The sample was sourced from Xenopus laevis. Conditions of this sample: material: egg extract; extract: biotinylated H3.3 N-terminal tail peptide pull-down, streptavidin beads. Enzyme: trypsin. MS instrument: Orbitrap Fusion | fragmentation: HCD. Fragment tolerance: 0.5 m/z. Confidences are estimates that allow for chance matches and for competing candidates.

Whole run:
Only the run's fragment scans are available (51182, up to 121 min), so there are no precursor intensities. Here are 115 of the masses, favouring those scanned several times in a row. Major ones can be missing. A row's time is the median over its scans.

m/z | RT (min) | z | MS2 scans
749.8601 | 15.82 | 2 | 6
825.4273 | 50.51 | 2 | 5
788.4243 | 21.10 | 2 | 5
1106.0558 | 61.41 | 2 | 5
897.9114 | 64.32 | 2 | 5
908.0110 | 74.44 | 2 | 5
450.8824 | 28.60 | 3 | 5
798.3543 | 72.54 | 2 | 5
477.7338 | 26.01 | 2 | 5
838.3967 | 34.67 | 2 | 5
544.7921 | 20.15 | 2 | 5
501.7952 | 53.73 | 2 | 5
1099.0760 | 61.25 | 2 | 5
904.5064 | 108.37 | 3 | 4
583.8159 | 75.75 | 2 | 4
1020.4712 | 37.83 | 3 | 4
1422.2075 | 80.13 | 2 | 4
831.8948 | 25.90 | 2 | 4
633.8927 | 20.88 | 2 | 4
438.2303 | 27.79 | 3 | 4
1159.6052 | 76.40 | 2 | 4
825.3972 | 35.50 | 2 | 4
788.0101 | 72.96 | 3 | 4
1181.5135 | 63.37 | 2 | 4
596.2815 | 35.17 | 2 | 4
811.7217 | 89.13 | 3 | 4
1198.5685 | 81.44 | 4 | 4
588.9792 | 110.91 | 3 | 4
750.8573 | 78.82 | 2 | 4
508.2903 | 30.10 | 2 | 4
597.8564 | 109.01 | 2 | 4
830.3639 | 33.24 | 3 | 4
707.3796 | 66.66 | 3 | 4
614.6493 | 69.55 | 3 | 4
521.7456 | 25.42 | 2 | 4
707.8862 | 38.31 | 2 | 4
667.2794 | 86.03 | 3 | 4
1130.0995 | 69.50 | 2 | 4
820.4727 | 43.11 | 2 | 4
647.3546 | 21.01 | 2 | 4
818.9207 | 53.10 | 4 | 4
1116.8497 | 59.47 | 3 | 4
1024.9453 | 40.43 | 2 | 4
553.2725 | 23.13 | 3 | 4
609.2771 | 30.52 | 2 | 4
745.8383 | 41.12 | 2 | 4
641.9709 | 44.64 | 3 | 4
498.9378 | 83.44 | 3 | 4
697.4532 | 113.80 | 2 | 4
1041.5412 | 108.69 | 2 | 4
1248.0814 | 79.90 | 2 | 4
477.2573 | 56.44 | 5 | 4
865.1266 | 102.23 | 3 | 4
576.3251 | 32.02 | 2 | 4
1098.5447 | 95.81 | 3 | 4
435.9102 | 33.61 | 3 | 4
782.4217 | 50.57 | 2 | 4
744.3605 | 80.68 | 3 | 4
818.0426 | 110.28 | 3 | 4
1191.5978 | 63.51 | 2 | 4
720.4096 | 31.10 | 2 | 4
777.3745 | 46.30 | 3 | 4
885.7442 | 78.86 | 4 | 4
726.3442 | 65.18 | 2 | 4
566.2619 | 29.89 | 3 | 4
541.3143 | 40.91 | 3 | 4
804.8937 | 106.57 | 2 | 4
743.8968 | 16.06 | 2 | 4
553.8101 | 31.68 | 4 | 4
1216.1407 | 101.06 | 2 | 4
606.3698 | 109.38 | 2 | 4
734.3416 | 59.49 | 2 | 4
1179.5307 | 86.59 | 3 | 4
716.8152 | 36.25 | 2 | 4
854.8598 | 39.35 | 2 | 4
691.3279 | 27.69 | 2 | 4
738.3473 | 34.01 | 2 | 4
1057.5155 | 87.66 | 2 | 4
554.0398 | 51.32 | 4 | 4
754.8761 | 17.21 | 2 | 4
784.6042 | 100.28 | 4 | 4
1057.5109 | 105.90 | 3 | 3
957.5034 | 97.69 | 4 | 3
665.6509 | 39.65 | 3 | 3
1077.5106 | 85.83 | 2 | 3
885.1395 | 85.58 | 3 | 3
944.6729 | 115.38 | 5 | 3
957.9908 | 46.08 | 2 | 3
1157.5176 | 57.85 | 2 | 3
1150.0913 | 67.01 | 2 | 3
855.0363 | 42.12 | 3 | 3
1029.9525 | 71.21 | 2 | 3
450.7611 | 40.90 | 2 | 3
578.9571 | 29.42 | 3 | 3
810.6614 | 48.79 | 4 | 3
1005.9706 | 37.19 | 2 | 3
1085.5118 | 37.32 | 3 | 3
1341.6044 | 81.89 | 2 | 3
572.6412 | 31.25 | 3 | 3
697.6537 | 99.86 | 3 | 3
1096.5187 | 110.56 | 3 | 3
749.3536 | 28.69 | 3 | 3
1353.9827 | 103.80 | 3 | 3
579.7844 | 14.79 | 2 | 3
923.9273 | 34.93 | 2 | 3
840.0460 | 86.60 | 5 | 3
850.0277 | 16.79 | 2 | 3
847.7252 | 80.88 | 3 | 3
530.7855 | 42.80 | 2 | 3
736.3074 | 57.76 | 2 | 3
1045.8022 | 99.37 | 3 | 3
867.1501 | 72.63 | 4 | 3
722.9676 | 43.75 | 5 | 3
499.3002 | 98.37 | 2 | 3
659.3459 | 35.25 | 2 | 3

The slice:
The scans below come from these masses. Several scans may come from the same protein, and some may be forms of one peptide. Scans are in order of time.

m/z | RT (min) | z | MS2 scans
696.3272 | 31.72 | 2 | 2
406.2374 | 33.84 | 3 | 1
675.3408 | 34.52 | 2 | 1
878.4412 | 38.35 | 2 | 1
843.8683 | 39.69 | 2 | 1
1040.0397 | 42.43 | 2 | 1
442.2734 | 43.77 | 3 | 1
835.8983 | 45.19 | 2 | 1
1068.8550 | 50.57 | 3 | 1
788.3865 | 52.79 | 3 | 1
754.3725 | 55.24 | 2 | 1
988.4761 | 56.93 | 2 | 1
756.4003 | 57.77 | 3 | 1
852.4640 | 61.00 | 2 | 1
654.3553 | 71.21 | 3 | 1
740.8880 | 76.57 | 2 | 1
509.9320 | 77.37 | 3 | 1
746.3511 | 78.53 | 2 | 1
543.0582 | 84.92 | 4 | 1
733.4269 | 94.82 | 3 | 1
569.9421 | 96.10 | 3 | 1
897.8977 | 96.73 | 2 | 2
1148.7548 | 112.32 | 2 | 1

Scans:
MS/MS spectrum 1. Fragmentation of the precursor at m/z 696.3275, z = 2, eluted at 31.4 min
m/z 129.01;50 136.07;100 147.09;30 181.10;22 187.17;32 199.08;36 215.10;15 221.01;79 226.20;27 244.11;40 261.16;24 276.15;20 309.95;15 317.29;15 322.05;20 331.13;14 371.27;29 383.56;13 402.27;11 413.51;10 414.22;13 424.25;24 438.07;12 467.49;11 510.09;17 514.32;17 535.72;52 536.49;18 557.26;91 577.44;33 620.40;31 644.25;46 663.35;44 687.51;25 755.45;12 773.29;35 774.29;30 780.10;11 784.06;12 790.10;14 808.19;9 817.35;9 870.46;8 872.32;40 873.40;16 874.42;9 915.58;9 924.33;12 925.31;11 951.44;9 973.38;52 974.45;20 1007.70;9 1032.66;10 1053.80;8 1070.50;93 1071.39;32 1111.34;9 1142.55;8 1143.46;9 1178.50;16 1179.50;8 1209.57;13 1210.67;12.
Top hit: YGTPTVEGYYNK
Confidence in the match: 0.99
From: Phosphoacetylglucosamine mutase (pgm3.L, A0A8J0VDC1)
What each peak is:
m/z 129.01: y1-H2O
m/z 147.09: y1
m/z 221.01: b2
m/z 244.11: y2-NH3
m/z 261.16: y2
m/z 322.05: b3
m/z 424.25: y3
m/z 535.72: y9^2
m/z 644.25: y5
m/z 687.51: precursor-H2O^2
m/z 773.29: y6
m/z 872.32: y7
m/z 873.40: y7 isotope
m/z 973.38: y8
m/z 974.45: y8 isotope
m/z 1070.50: y9
m/z 1071.39: y9 isotope

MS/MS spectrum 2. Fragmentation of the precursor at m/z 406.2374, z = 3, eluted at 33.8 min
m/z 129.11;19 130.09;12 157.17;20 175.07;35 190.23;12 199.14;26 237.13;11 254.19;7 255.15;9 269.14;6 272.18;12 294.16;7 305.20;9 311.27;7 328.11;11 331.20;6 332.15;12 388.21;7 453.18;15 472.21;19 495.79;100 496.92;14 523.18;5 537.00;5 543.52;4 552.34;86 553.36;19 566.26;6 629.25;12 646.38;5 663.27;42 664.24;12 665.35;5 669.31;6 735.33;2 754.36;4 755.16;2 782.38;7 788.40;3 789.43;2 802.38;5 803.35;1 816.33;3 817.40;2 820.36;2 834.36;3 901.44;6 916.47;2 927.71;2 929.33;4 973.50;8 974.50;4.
Top hit: ILGNRPIMFR
Confidence in the match: 0.99
From: Ras GTPase-activating protein-binding protein 1 isoform X1 (g3bp1.S, A0A8J0UMJ8)
What each peak is:
m/z 157.17: y1-H2O
m/z 175.07: y1
m/z 199.14: a2
m/z 305.20: y2-NH3
m/z 332.15: y5^2
m/z 453.18: y3
m/z 495.79: y8^2
m/z 552.34: y9^2
m/z 566.26: y4
m/z 663.27: y5
m/z 664.24: y5 isotope
m/z 802.38: y6-NH3
m/z 803.35: y6-NH3 isotope
m/z 916.47: y7-NH3
m/z 973.50: y8-NH3
m/z 974.50: y8-NH3 isotope

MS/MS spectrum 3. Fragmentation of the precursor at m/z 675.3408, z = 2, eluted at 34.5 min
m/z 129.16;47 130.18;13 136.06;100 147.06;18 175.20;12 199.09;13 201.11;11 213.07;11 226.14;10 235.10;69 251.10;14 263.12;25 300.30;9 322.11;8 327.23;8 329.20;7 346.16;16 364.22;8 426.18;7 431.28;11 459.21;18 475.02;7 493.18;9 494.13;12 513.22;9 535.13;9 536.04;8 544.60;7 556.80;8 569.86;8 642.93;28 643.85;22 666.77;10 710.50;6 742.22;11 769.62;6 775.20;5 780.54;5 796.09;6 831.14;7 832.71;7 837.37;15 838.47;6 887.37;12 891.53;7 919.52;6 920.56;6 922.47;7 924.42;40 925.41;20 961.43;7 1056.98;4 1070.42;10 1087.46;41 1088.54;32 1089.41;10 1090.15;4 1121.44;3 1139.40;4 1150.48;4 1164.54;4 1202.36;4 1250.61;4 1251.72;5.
Top hit: VYYSYSQLAQK
Confidence in the match: 0.99
From: Tuftelin-interacting protein 11 (tfip11, Q66J74)
What each peak is:
m/z 129.16: y1-H2O or y2-H2O^2
m/z 136.06: imm Y
m/z 147.06: y1
m/z 235.10: a2
m/z 263.12: b2
m/z 346.16: y3
m/z 426.18: b3
m/z 459.21: y4
m/z 513.22: b4
m/z 837.37: y7
m/z 838.47: y7 isotope
m/z 924.42: y8
m/z 925.41: y8 isotope
m/z 1070.42: y9-NH3
m/z 1087.46: y9
m/z 1088.54: y9 isotope
m/z 1250.61: y10

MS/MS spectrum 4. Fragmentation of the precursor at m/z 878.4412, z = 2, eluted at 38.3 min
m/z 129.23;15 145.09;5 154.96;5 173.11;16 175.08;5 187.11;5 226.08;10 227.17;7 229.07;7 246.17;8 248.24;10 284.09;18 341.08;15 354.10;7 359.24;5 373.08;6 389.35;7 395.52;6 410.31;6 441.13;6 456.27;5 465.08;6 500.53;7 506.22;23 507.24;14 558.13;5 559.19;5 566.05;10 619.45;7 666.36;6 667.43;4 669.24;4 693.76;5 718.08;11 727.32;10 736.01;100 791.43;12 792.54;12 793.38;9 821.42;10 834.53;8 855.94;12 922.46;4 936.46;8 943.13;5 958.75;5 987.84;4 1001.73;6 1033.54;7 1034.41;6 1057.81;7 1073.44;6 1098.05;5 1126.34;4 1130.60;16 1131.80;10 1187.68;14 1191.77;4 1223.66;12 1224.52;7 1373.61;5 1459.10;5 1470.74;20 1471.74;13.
Top hit: TAIPGEGPPSTSLANDTK
Confidence in the match: 0.90
From: a variant or close relative of Protein PRRC2B isoform X1 (prrc2b.S, A0A8J0TPU3)
What each peak is:
m/z 129.23: y1-H2O
m/z 145.09: a2
m/z 154.96: b2-H2O
m/z 173.11: b2
m/z 248.24: y2
m/z 566.05: y11^2
m/z 736.01: y15^2
m/z 792.54: y16^2
m/z 936.46: y9
m/z 1033.54: y10
m/z 1130.60: y11
m/z 1187.68: y12
m/z 1373.61: y14
m/z 1470.74: y15
m/z 1471.74: y15 isotope

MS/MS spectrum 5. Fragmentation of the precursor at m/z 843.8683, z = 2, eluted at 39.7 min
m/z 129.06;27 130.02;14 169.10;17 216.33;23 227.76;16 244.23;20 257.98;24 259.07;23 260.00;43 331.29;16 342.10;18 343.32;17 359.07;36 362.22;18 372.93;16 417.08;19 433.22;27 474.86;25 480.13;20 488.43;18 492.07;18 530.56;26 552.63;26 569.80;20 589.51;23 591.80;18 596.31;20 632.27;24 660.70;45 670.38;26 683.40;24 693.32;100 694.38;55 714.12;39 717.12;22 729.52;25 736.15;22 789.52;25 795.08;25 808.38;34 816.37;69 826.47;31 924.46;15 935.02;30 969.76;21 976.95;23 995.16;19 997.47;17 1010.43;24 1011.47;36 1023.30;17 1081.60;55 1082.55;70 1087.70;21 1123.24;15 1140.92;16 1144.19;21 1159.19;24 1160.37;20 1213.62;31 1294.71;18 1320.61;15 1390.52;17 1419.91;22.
Top hit: MGASQMAMADPYASQK
Confidence in the match: 0.99
From: RRM domain-containing protein (sfpq.S, A0A974DIL1)
What each peak is:
m/z 129.06: y1-H2O
m/z 260.00: b3
m/z 362.22: y3
m/z 433.22: y4
m/z 596.31: y5
m/z 693.32: y6
m/z 694.38: y6 isotope
m/z 714.12: y13^2
m/z 808.38: y7 or b8
m/z 1010.43: y9
m/z 1081.60: y10

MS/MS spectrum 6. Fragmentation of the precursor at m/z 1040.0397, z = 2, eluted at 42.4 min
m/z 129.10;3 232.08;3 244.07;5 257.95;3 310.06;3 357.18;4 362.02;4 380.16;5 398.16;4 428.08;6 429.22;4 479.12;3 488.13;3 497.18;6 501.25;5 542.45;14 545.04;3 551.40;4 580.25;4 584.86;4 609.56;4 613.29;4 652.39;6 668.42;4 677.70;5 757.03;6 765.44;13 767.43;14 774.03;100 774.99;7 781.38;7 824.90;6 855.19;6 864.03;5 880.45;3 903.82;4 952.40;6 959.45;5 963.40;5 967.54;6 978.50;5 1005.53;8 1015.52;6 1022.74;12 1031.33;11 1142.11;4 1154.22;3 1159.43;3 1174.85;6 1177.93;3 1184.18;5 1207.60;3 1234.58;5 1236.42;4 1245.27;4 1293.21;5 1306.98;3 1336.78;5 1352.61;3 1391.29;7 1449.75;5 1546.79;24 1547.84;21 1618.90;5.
Top hit: SSSVTAPPQQESLPQPGLQK
Confidence in the match: 0.90
From: Protein PRRC2B isoform X1 (prrc2b.S, A0A8J0TPU3)
What each peak is:
m/z 129.10: y1-H2O
m/z 244.07: b3-H2O
m/z 542.45: y5
m/z 652.39: y6-H2O
m/z 767.43: y7
m/z 774.03: y14^2
m/z 880.45: y8
m/z 967.54: y9
m/z 1031.33: precursor-H2O^2
m/z 1207.60: y11-NH3
m/z 1352.61: y12
m/z 1449.75: y13
m/z 1546.79: y14
m/z 1547.84: y14 isotope

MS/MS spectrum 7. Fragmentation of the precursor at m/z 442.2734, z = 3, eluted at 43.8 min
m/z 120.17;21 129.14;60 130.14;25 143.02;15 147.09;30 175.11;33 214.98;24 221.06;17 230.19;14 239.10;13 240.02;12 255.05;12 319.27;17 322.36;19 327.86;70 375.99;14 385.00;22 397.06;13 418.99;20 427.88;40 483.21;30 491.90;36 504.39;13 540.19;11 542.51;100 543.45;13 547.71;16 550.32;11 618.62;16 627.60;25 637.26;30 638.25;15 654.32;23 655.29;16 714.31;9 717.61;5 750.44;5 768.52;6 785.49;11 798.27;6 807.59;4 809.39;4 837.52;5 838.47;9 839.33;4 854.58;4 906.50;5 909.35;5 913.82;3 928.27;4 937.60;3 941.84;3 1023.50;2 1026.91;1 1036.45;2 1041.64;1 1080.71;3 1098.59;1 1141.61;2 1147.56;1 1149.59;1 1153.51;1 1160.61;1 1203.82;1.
Top hit: AGLTQSIPILRR
Confidence in the match: 0.99
From: Protein PRRC2B isoform X1 (prrc2b.S, A0A8J0TPU3)
What each peak is:
m/z 129.14: b2
m/z 175.11: y1
m/z 375.99: b8-H2O^2 or y6-NH3^2
m/z 385.00: b8^2
m/z 418.99: y7-H2O^2 or y11^3
m/z 427.88: y7^2
m/z 491.90: y8^2
m/z 540.19: b6-H2O or y4-NH3
m/z 542.51: y9^2
m/z 618.62: y11-H2O^2
m/z 627.60: y11^2
m/z 654.32: y5
m/z 768.52: b8
m/z 837.52: y7-NH3
m/z 854.58: y7

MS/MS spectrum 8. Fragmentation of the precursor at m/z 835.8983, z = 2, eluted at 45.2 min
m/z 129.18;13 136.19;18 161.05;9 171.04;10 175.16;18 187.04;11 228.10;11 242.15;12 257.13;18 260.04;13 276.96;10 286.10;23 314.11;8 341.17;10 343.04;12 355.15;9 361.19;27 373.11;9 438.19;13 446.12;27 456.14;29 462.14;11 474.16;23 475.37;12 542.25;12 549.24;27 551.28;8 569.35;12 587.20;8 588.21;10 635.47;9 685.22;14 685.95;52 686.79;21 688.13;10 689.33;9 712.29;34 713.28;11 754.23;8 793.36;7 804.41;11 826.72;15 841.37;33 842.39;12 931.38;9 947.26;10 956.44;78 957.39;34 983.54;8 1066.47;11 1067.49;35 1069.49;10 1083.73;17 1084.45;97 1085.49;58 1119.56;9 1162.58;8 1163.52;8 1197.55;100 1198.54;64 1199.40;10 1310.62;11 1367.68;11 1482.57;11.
Top hit: TSDGLLQDEYSTSVR
Confidence in the match: 0.99
From: Leucyl-cystinyl aminopeptidase (lnpep.L, Q5U5D5)
What each peak is:
m/z 136.19: imm Y
m/z 161.05: a2
m/z 171.04: b2-H2O
m/z 175.16: y1
m/z 257.13: y2-NH3
m/z 286.10: b3-H2O
m/z 343.04: b4-H2O
m/z 361.19: y3 or b4
m/z 446.12: a5
m/z 456.14: b5-H2O
m/z 462.14: y4
m/z 474.16: b5
m/z 549.24: y5
m/z 569.35: b6-H2O
m/z 587.20: b6
m/z 712.29: y6
m/z 713.28: y6 isotope
m/z 826.72: precursor-H2O^2
m/z 841.37: y7
m/z 842.39: y7 isotope
m/z 931.38: a9
m/z 956.44: y8
m/z 957.39: y8 isotope
m/z 1066.47: y9-H2O
m/z 1084.45: y9
m/z 1085.49: y9 isotope
m/z 1197.55: y10
m/z 1198.54: y10 isotope
m/z 1310.62: y11
m/z 1367.68: y12
m/z 1482.57: y13

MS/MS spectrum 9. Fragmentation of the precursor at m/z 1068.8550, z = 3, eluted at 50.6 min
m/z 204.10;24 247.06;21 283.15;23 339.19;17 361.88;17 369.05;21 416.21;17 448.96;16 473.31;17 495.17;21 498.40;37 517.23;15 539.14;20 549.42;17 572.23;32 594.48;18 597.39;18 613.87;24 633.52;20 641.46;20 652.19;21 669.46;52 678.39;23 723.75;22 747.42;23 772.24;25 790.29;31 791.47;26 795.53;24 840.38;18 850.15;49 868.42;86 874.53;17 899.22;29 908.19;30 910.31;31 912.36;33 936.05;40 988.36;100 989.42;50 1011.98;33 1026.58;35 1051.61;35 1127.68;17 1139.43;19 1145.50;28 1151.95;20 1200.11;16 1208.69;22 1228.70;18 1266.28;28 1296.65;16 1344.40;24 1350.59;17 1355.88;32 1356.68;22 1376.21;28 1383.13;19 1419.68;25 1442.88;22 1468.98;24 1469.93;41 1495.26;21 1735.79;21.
Top hit: SVLRPAVTNGMTQLPNAAEDTTTTGEGTENK picked at isotope +1
Confidence in the match: 0.55
Not ruled out: something unlisted (prob. 0.45)
From: Lysine-specific demethylase (kdm3b.S, A0A1L8GUW7), if the peptide is right
What each peak is:
m/z 339.19: y6^2
m/z 473.31: y4-H2O
m/z 498.40: b10^2
m/z 678.39: b13^2
m/z 840.38: b16^2
m/z 868.42: y17^2
m/z 1355.88: b13
m/z 1468.98: b14
m/z 1735.79: y17

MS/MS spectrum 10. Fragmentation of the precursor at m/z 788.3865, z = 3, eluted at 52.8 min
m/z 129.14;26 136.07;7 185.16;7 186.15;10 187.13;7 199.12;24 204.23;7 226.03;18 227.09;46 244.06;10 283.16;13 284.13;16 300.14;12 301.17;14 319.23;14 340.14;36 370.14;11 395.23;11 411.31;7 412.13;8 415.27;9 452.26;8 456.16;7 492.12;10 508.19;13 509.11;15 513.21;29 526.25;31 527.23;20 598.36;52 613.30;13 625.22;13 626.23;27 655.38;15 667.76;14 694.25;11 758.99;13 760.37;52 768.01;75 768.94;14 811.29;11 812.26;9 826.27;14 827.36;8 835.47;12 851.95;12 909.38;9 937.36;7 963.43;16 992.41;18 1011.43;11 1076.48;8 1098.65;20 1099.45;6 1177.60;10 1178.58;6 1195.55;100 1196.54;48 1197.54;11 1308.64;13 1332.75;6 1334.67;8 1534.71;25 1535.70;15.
Top hit: ENGQDVSVPELPSGQTVIGHDGK
Confidence in the match: 0.99
From: Apoptosis regulatory protein Siva (XELAEV_18039747mg, A0A974H8M9)
What each peak is:
m/z 129.14: y1-H2O
m/z 186.15: y2-H2O
m/z 204.23: y2
m/z 226.03: b2-H2O
m/z 227.09: b2-NH3
m/z 244.06: b2
m/z 284.13: b3-NH3
m/z 301.17: b3 or y3-H2O
m/z 319.23: y3
m/z 412.13: b4-NH3
m/z 415.27: b8^2
m/z 456.16: y4
m/z 513.21: y5
m/z 598.36: y12^2
m/z 625.22: b6-H2O
m/z 626.23: y6
m/z 667.76: b13-H2O^2
m/z 758.99: y15-H2O^2
m/z 760.37: b15-H2O^2
m/z 768.01: y15^2
m/z 826.27: y8
m/z 827.36: y8 isotope
m/z 851.95: y17-H2O^2
m/z 909.38: b9-NH3
m/z 937.36: y9-NH3
m/z 1011.43: y10
m/z 1098.65: y11
m/z 1099.45: y11 isotope
m/z 1195.55: y12
m/z 1196.54: y12 isotope
m/z 1308.64: y13
m/z 1534.71: y15
m/z 1535.70: y15 isotope

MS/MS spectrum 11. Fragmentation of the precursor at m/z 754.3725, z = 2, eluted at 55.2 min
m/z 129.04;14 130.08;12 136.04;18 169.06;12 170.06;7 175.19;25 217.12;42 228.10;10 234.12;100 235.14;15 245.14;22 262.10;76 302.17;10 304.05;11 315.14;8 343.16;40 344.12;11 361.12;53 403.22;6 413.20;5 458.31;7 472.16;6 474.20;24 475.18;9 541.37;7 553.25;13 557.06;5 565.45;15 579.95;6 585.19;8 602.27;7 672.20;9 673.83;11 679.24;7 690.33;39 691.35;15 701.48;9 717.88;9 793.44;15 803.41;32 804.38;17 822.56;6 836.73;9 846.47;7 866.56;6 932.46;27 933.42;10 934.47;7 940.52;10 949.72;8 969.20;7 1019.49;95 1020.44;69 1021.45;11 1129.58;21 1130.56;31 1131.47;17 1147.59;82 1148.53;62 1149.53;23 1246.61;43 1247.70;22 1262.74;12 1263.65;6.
Top hit: NFVQSEISEAVER
Confidence in the match: 0.99
From: Protein PRRC2B isoform X1 (prrc2b.S, A0A8J0TPU3)
What each peak is:
m/z 175.19: y1
m/z 234.12: a2
m/z 245.14: b2-NH3
m/z 262.10: b2
m/z 304.05: y2
m/z 343.16: b3-H2O
m/z 361.12: b3
m/z 403.22: y3
m/z 472.16: b4-NH3
m/z 474.20: y4
m/z 475.18: y4 isotope
m/z 565.45: y10-H2O^2
m/z 585.19: y5-H2O
m/z 690.33: y6
m/z 691.35: y6 isotope
m/z 803.41: y7
m/z 804.38: y7 isotope
m/z 932.46: y8
m/z 933.42: y8 isotope
m/z 1019.49: y9
m/z 1020.44: y9 isotope
m/z 1129.58: y10-H2O
m/z 1130.56: y10-NH3
m/z 1131.47: y10-NH3 isotope
m/z 1147.59: y10
m/z 1148.53: y10 isotope
m/z 1246.61: y11
m/z 1247.70: y11 isotope

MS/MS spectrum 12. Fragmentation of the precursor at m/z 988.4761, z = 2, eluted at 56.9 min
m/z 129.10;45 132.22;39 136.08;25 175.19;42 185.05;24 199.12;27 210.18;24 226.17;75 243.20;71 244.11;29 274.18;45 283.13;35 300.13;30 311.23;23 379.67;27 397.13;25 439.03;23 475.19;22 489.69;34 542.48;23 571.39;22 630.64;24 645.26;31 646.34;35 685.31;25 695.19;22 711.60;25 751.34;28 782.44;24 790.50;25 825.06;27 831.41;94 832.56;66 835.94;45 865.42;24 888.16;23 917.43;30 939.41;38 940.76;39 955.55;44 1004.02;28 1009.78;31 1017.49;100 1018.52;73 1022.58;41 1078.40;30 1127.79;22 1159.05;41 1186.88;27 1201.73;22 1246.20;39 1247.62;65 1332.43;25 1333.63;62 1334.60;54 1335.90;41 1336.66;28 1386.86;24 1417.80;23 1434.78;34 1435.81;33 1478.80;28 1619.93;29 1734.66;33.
Top hit: NQNGQTSTQWSVEEIVR
Confidence in the match: 0.99
From: Importin subunit alpha (kpna2.L, Q7ZYI0)
What each peak is:
m/z 175.19: y1
m/z 226.17: b2-NH3
m/z 243.20: b2
m/z 274.18: y2
m/z 397.13: b4-NH3
m/z 542.48: b5
m/z 645.26: y5
m/z 831.41: y7 or b8
m/z 1017.49: y8
m/z 1018.52: y8 isotope
m/z 1333.63: y11
m/z 1334.60: y11 isotope
m/z 1417.80: y12-NH3
m/z 1434.78: y12
m/z 1435.81: y12 isotope
m/z 1619.93: y14

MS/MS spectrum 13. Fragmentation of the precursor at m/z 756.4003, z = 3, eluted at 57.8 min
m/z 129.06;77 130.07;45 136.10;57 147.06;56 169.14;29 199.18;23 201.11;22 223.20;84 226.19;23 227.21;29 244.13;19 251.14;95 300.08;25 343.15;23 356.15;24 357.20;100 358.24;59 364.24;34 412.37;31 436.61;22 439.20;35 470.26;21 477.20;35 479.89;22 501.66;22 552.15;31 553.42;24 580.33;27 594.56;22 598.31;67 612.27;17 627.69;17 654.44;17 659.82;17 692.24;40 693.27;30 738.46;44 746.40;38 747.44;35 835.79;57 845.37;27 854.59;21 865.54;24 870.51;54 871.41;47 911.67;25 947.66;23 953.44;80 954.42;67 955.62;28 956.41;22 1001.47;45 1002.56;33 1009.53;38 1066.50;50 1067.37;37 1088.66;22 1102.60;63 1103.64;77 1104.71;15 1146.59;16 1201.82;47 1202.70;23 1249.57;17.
Top hit: HIMSEPEEIVTMSGQKLPLK
Confidence in the match: 0.98
From: Cleavage and polyadenylation specificity factor subunit 3 (cpsf3.L, Q5XGZ1)
What each peak is:
m/z 129.06: y1-H2O
m/z 147.06: y1
m/z 223.20: a2
m/z 251.14: b2
m/z 300.08: b5^2 or y5^2
m/z 357.20: y3
m/z 439.20: y12^3
m/z 470.26: y4
m/z 477.20: b8^2
m/z 552.15: y10^2
m/z 580.33: b5-H2O or y5-H2O
m/z 598.31: y5 or b5
m/z 835.79: y15^2 or b15^2
m/z 870.51: y8
m/z 953.44: b8
m/z 1001.47: y9
m/z 1002.56: y9 isotope
m/z 1066.50: b9
m/z 1067.37: b9 isotope
m/z 1102.60: y10
m/z 1201.82: y11
m/z 1202.70: y11 isotope

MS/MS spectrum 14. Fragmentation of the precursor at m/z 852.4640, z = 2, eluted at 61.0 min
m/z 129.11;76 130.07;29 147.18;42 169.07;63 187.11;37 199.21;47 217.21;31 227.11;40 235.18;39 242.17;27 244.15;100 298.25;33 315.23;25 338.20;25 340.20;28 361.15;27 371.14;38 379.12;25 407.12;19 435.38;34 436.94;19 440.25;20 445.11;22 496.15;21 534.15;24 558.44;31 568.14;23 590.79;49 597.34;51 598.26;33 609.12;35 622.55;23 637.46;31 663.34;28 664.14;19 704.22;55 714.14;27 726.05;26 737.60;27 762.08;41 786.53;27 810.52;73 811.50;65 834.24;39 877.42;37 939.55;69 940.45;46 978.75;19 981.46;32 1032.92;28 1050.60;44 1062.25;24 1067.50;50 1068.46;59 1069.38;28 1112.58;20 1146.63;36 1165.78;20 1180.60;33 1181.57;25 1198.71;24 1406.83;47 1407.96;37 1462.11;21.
Top hit: APEPEIQEPVLSVAPK
Confidence in the match: 0.99
From: G-patch domain-containing protein (gpatch1.L, A0A974D322)
What each peak is:
m/z 129.11: y1-H2O
m/z 147.18: y1
m/z 169.07: b2
m/z 244.15: y2
m/z 298.25: b3
m/z 315.23: y3
m/z 496.15: a5
m/z 590.79: y11^2
m/z 637.46: b6
m/z 704.22: y13^2
m/z 810.52: y8
m/z 877.42: b8-NH3
m/z 939.55: y9
m/z 940.45: y9 isotope
m/z 1067.50: y10
m/z 1180.60: y11
m/z 1181.57: y11 isotope
m/z 1406.83: y13
m/z 1407.96: y13 isotope

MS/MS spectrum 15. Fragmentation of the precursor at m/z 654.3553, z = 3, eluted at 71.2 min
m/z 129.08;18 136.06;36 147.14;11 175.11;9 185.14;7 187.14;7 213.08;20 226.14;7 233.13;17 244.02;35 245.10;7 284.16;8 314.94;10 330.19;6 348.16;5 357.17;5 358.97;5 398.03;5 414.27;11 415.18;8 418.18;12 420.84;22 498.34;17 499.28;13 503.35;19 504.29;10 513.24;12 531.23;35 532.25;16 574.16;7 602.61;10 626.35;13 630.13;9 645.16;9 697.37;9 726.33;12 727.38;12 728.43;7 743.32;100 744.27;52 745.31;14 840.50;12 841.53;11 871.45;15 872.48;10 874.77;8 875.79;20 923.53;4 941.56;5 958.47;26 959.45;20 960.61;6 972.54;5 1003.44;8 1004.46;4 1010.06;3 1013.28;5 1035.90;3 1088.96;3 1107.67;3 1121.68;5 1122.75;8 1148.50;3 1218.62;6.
Top hit: RFNIPDPYSGSTLVGLPK
Confidence in the match: 0.99
From: G-patch domain-containing protein (gpatch1.L, A0A974D322)
What each peak is:
m/z 129.08: a1 or y1-H2O
m/z 136.06: imm Y
m/z 147.14: y1
m/z 226.14: y2-H2O
m/z 244.02: y2
m/z 314.94: b5^2
m/z 357.17: y3
m/z 414.27: y4
m/z 418.18: b3
m/z 420.84: b7^2
m/z 513.24: y5
m/z 531.23: b4
m/z 532.25: b4 isotope
m/z 574.16: b10^2
m/z 626.35: y6
m/z 726.33: b6-NH3
m/z 727.38: y7
m/z 728.43: y7 isotope
m/z 743.32: b6
m/z 744.27: b6 isotope
m/z 840.50: b7
m/z 871.45: y9
m/z 872.48: y9 isotope
m/z 958.47: y10
m/z 959.45: y10 isotope
m/z 1003.44: b8
m/z 1004.46: b8 isotope
m/z 1121.68: y11
m/z 1218.62: y12

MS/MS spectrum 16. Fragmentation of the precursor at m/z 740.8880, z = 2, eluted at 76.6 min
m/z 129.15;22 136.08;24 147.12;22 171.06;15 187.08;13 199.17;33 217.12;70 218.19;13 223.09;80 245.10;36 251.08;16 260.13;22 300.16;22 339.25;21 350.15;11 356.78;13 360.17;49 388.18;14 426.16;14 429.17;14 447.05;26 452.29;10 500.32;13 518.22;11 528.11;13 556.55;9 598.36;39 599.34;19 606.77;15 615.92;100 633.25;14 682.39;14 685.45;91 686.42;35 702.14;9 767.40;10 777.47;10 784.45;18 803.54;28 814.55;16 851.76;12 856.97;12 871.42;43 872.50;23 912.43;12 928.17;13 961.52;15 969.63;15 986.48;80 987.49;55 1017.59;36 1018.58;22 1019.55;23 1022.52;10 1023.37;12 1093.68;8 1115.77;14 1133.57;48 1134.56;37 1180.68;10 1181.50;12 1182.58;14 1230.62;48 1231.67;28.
Top hit: SYPFDSVSPLQLK
Confidence in the match: 0.99
From: Apoptosis regulatory protein Siva (XELAEV_18039747mg, A0A974H8M9)
What each peak is:
m/z 129.15: y1-H2O
m/z 136.08: imm Y
m/z 147.12: y1
m/z 223.09: a2
m/z 251.08: b2
m/z 260.13: y2
m/z 388.18: y3
m/z 598.36: y5
m/z 599.34: y5 isotope
m/z 615.92: y11^2
m/z 685.45: y6
m/z 686.42: y6 isotope
m/z 767.40: y7-NH3
m/z 784.45: y7
m/z 871.42: y8
m/z 872.50: y8 isotope
m/z 986.48: y9
m/z 987.49: y9 isotope
m/z 1133.57: y10
m/z 1134.56: y10 isotope
m/z 1230.62: y11
m/z 1231.67: y11 isotope

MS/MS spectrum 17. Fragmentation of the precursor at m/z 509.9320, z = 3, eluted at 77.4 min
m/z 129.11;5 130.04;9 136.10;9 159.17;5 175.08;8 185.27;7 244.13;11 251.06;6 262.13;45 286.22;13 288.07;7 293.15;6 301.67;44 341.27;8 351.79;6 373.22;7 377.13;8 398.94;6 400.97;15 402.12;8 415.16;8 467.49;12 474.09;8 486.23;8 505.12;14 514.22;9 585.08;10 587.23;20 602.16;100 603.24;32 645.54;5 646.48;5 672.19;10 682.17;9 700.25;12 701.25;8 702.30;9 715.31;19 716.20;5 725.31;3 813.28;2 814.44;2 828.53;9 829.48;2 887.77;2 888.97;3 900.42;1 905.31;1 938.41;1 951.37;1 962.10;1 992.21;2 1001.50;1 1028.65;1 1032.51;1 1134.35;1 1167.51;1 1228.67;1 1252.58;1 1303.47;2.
Top hit: LWDDGIILPQDSR
Confidence in the match: 0.99
From: methylcrotonoyl-CoA carboxylase (LOC108714206, A0A8J1MYD4)
What each peak is:
m/z 159.17: imm W
m/z 175.08: y1
m/z 244.13: y2-H2O
m/z 262.13: y2
m/z 301.67: y5^2
m/z 377.13: y3
m/z 415.16: b3
m/z 505.12: y4
m/z 587.23: b5
m/z 602.16: y5
m/z 603.24: y5 isotope
m/z 682.17: b6-H2O
m/z 700.25: b6
m/z 715.31: y6
m/z 716.20: y6 isotope
m/z 813.28: b7
m/z 828.53: y7
m/z 829.48: y7 isotope
m/z 1228.67: y11

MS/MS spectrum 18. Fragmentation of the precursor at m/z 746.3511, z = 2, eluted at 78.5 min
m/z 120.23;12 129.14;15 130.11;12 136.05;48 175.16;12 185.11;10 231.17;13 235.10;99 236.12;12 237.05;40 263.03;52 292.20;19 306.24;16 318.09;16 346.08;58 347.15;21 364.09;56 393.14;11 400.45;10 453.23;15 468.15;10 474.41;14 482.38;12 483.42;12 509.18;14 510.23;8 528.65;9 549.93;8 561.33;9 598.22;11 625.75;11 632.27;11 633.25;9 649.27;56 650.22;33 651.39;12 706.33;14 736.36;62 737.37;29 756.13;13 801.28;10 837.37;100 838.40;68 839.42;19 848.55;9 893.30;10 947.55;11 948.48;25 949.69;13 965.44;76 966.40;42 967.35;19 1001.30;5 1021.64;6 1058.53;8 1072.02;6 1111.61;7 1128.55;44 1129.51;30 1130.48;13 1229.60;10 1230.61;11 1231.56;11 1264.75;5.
Top hit: DFTYQTSPVFRM
Confidence in the match: 0.99
From: methylcrotonoyl-CoA carboxylase (LOC108714206, A0A8J1MYD4)
What each peak is:
m/z 136.05: imm Y
m/z 235.10: a2
m/z 263.03: b2
m/z 306.24: y2
m/z 346.08: b3-H2O
m/z 364.09: b3
m/z 453.23: y3
m/z 483.42: y8^2
m/z 509.18: b4-H2O
m/z 632.27: y5-NH3
m/z 649.27: y5
m/z 736.36: y6
m/z 756.13: b6
m/z 837.37: y7
m/z 838.40: y7 isotope
m/z 965.44: y8
m/z 966.40: y8 isotope
m/z 1111.61: y9-NH3
m/z 1128.55: y9
m/z 1129.51: y9 isotope
m/z 1229.60: y10

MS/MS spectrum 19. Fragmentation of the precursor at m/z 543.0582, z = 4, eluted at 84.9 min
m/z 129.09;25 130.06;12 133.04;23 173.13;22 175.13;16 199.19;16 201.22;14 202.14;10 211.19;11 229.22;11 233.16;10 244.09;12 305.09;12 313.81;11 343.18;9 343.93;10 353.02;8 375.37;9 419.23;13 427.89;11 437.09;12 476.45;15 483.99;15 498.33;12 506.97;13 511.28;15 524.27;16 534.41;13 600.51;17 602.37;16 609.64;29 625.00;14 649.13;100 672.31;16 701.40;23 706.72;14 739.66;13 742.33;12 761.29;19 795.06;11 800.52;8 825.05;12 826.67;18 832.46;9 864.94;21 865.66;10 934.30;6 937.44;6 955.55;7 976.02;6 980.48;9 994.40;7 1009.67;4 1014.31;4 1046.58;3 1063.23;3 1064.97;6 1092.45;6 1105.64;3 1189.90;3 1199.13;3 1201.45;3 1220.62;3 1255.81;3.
Top hit: unknown

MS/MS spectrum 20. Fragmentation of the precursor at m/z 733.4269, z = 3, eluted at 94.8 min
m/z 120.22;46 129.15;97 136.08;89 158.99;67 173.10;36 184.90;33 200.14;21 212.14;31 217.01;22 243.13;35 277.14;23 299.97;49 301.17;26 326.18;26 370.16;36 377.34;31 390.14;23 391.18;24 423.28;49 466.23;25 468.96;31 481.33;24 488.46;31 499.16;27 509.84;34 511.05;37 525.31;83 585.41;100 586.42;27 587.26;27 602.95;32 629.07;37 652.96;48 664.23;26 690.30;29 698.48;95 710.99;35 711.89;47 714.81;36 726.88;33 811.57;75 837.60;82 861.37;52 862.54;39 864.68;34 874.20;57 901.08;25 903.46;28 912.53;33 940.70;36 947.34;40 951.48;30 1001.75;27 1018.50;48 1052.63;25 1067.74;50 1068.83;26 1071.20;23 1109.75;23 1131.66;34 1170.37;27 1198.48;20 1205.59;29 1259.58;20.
Top hit: NKNPAPPLDAIQQILPTLVR
Confidence in the match: 0.70
Not ruled out: NKNPAPPLDAIQQILPTIVR (prob. 0.30)
From: Importin subunit alpha (kpna2.L, Q7ZYI0)
What each peak is for the leading candidate:
m/z 243.13: b2
m/z 488.46: y4
m/z 509.84: b10^2
m/z 525.31: b5
m/z 585.41: y5
m/z 586.42: y5 isotope
m/z 698.48: y6
m/z 811.57: y7
m/z 837.60: y15^2
m/z 1018.50: b10
m/z 1067.74: y9
m/z 1068.83: y9 isotope
m/z 1131.66: b11
m/z 1259.58: b12

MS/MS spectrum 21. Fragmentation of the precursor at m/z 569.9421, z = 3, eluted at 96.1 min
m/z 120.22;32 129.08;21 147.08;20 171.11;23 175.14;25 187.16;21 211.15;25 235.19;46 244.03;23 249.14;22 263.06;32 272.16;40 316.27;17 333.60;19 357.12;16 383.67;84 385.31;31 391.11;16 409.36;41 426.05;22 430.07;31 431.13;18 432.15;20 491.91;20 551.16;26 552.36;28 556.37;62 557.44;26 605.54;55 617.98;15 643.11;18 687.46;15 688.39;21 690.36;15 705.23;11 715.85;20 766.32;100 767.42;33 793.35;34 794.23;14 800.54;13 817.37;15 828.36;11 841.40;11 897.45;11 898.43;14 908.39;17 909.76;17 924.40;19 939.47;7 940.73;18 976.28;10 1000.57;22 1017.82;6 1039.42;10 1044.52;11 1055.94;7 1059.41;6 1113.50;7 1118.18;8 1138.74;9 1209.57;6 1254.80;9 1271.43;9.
Top hit: QGFDFLCMPIFHPR
Confidence in the match: 0.99
From: Protein arginine N-methyltransferase 5 (prmt5.L, Q2VPH9)
What each peak is:
m/z 120.22: imm F
m/z 175.14: y1
m/z 272.16: y2
m/z 383.67: y6^2
m/z 409.36: y3
m/z 556.37: y4
m/z 688.39: y11^2
m/z 690.36: b6-H2O
m/z 766.32: y6
m/z 793.35: b7-H2O
m/z 794.23: b7-H2O isotope
m/z 897.45: y7
m/z 924.40: b8-H2O
m/z 1000.57: y8
m/z 1039.42: b9
m/z 1113.50: y9

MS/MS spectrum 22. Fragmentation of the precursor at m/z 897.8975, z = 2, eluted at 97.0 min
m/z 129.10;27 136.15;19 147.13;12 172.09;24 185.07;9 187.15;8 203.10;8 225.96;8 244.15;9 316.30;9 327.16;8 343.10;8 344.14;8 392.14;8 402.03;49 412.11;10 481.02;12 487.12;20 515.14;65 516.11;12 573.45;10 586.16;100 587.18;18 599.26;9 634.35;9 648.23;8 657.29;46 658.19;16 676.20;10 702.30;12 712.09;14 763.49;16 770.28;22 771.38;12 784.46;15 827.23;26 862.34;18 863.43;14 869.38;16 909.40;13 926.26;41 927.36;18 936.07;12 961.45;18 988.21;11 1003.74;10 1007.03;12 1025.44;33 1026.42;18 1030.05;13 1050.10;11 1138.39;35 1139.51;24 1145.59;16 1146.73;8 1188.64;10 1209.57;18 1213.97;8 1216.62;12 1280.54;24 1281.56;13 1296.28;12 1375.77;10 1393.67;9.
Top hit: (+42.01)-EDDIAALVVDNGSGM(+15.99)CK
Confidence in the match: 0.99
From: Actin, cytoplasmic 1 (actb, O93400)
What each peak is:
m/z 129.10: y1-H2O
m/z 147.13: y1
m/z 172.09: b1
m/z 402.03: b3
m/z 487.12: a4
m/z 515.14: b4
m/z 516.11: b4 isotope
m/z 586.16: b5
m/z 587.18: b5 isotope
m/z 657.29: b6
m/z 658.19: b6 isotope
m/z 712.09: y7
m/z 770.28: b7
m/z 771.38: b7 isotope
m/z 827.23: y8
m/z 869.38: b8
m/z 926.26: y9
m/z 927.36: y9 isotope
m/z 1025.44: y10
m/z 1026.42: y10 isotope
m/z 1138.39: y11
m/z 1139.51: y11 isotope
m/z 1209.57: y12
m/z 1280.54: y13
m/z 1281.56: y13 isotope
m/z 1393.67: y14

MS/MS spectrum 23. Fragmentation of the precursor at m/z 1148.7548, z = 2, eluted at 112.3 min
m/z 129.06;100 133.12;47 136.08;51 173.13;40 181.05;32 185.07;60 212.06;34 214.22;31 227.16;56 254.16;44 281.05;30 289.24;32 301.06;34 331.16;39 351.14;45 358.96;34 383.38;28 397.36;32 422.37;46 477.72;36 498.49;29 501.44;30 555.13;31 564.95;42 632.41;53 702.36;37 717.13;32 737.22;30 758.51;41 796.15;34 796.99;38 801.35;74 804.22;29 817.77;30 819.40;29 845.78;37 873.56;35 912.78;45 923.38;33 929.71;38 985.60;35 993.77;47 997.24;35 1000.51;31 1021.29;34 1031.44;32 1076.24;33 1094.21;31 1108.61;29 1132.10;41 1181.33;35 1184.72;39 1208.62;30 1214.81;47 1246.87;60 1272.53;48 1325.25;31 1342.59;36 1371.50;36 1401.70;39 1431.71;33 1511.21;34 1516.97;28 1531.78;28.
Top hit: none found

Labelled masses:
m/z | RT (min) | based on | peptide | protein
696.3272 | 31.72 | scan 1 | YGTPTVEGYYNK | pgm3.L
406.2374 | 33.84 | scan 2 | ILGNRPIMFR | g3bp1.S
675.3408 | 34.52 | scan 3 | VYYSYSQLAQK | tfip11
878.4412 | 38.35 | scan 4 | TAIPGEGPPSTSLANDTK | a variant or close relative of prrc2b.S
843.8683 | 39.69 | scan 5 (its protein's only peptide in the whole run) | MGASQMAMADPYASQK | sfpq.S (rests on one peptide)
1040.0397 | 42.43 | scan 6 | SSSVTAPPQQESLPQPGLQK | prrc2b.S
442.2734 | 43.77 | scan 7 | AGLTQSIPILRR | prrc2b.S
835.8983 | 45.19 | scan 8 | TSDGLLQDEYSTSVR | lnpep.L
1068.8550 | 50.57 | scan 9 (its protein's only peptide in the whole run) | SVLRPAVTNGMTQLPNAAEDTTTTGEGTENK picked at isotope +1 (uncertain) | kdm3b.S, if the peptide is right (rests on one peptide)
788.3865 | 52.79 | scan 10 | ENGQDVSVPELPSGQTVIGHDGK | Apoptosis regulatory protein Siva (A0A974H8M9)
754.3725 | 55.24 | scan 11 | NFVQSEISEAVER | prrc2b.S
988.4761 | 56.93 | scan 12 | NQNGQTSTQWSVEEIVR | kpna2.L
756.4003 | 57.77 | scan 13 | HIMSEPEEIVTMSGQKLPLK | cpsf3.L
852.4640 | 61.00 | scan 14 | APEPEIQEPVLSVAPK | gpatch1.L
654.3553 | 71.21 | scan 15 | RFNIPDPYSGSTLVGLPK | gpatch1.L
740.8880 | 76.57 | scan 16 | SYPFDSVSPLQLK | Apoptosis regulatory protein Siva (A0A974H8M9)
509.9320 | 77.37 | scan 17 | LWDDGIILPQDSR | methylcrotonoyl-CoA carboxylase (A0A8J1MYD4)
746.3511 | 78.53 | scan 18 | DFTYQTSPVFRM | methylcrotonoyl-CoA carboxylase (A0A8J1MYD4)
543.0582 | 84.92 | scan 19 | no label | -
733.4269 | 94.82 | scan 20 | NKNPAPPLDAIQQILPTLVR (I or L uncertain) | kpna2.L
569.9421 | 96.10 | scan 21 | QGFDFLCMPIFHPR | prmt5.L
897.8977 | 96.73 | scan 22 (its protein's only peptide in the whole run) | (+42.01)-EDDIAALVVDNGSGM(+15.99)CK | actb (rests on one peptide)
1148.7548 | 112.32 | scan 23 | no label | -

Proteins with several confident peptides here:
- Scans 4, 6, 7 and 11: 4 peptides of Protein PRRC2B isoform X1 (prrc2b.S, A0A8J0TPU3) or of its close relatives.
- Scans 10 and 16: 2 peptides of Apoptosis regulatory protein Siva (XELAEV_18039747mg, A0A974H8M9). These scans cover residues 5-17 and 62-84 of its 174 residues.
- Scans 12 and 20: 2 peptides of Importin subunit alpha (kpna2.L, Q7ZYI0). These scans cover residues 64-80 and 236-255 of its 526 residues.
- Scans 14 and 15: 2 peptides of G-patch domain-containing protein (gpatch1.L, A0A974D322). These scans cover residues 616-633 and 778-793 of its 917 residues.
- Scans 17 and 18: 2 peptides of methylcrotonoyl-CoA carboxylase (LOC108714206, A0A8J1MYD4). These scans cover residues 532-544 and 561-572 of its 572 residues.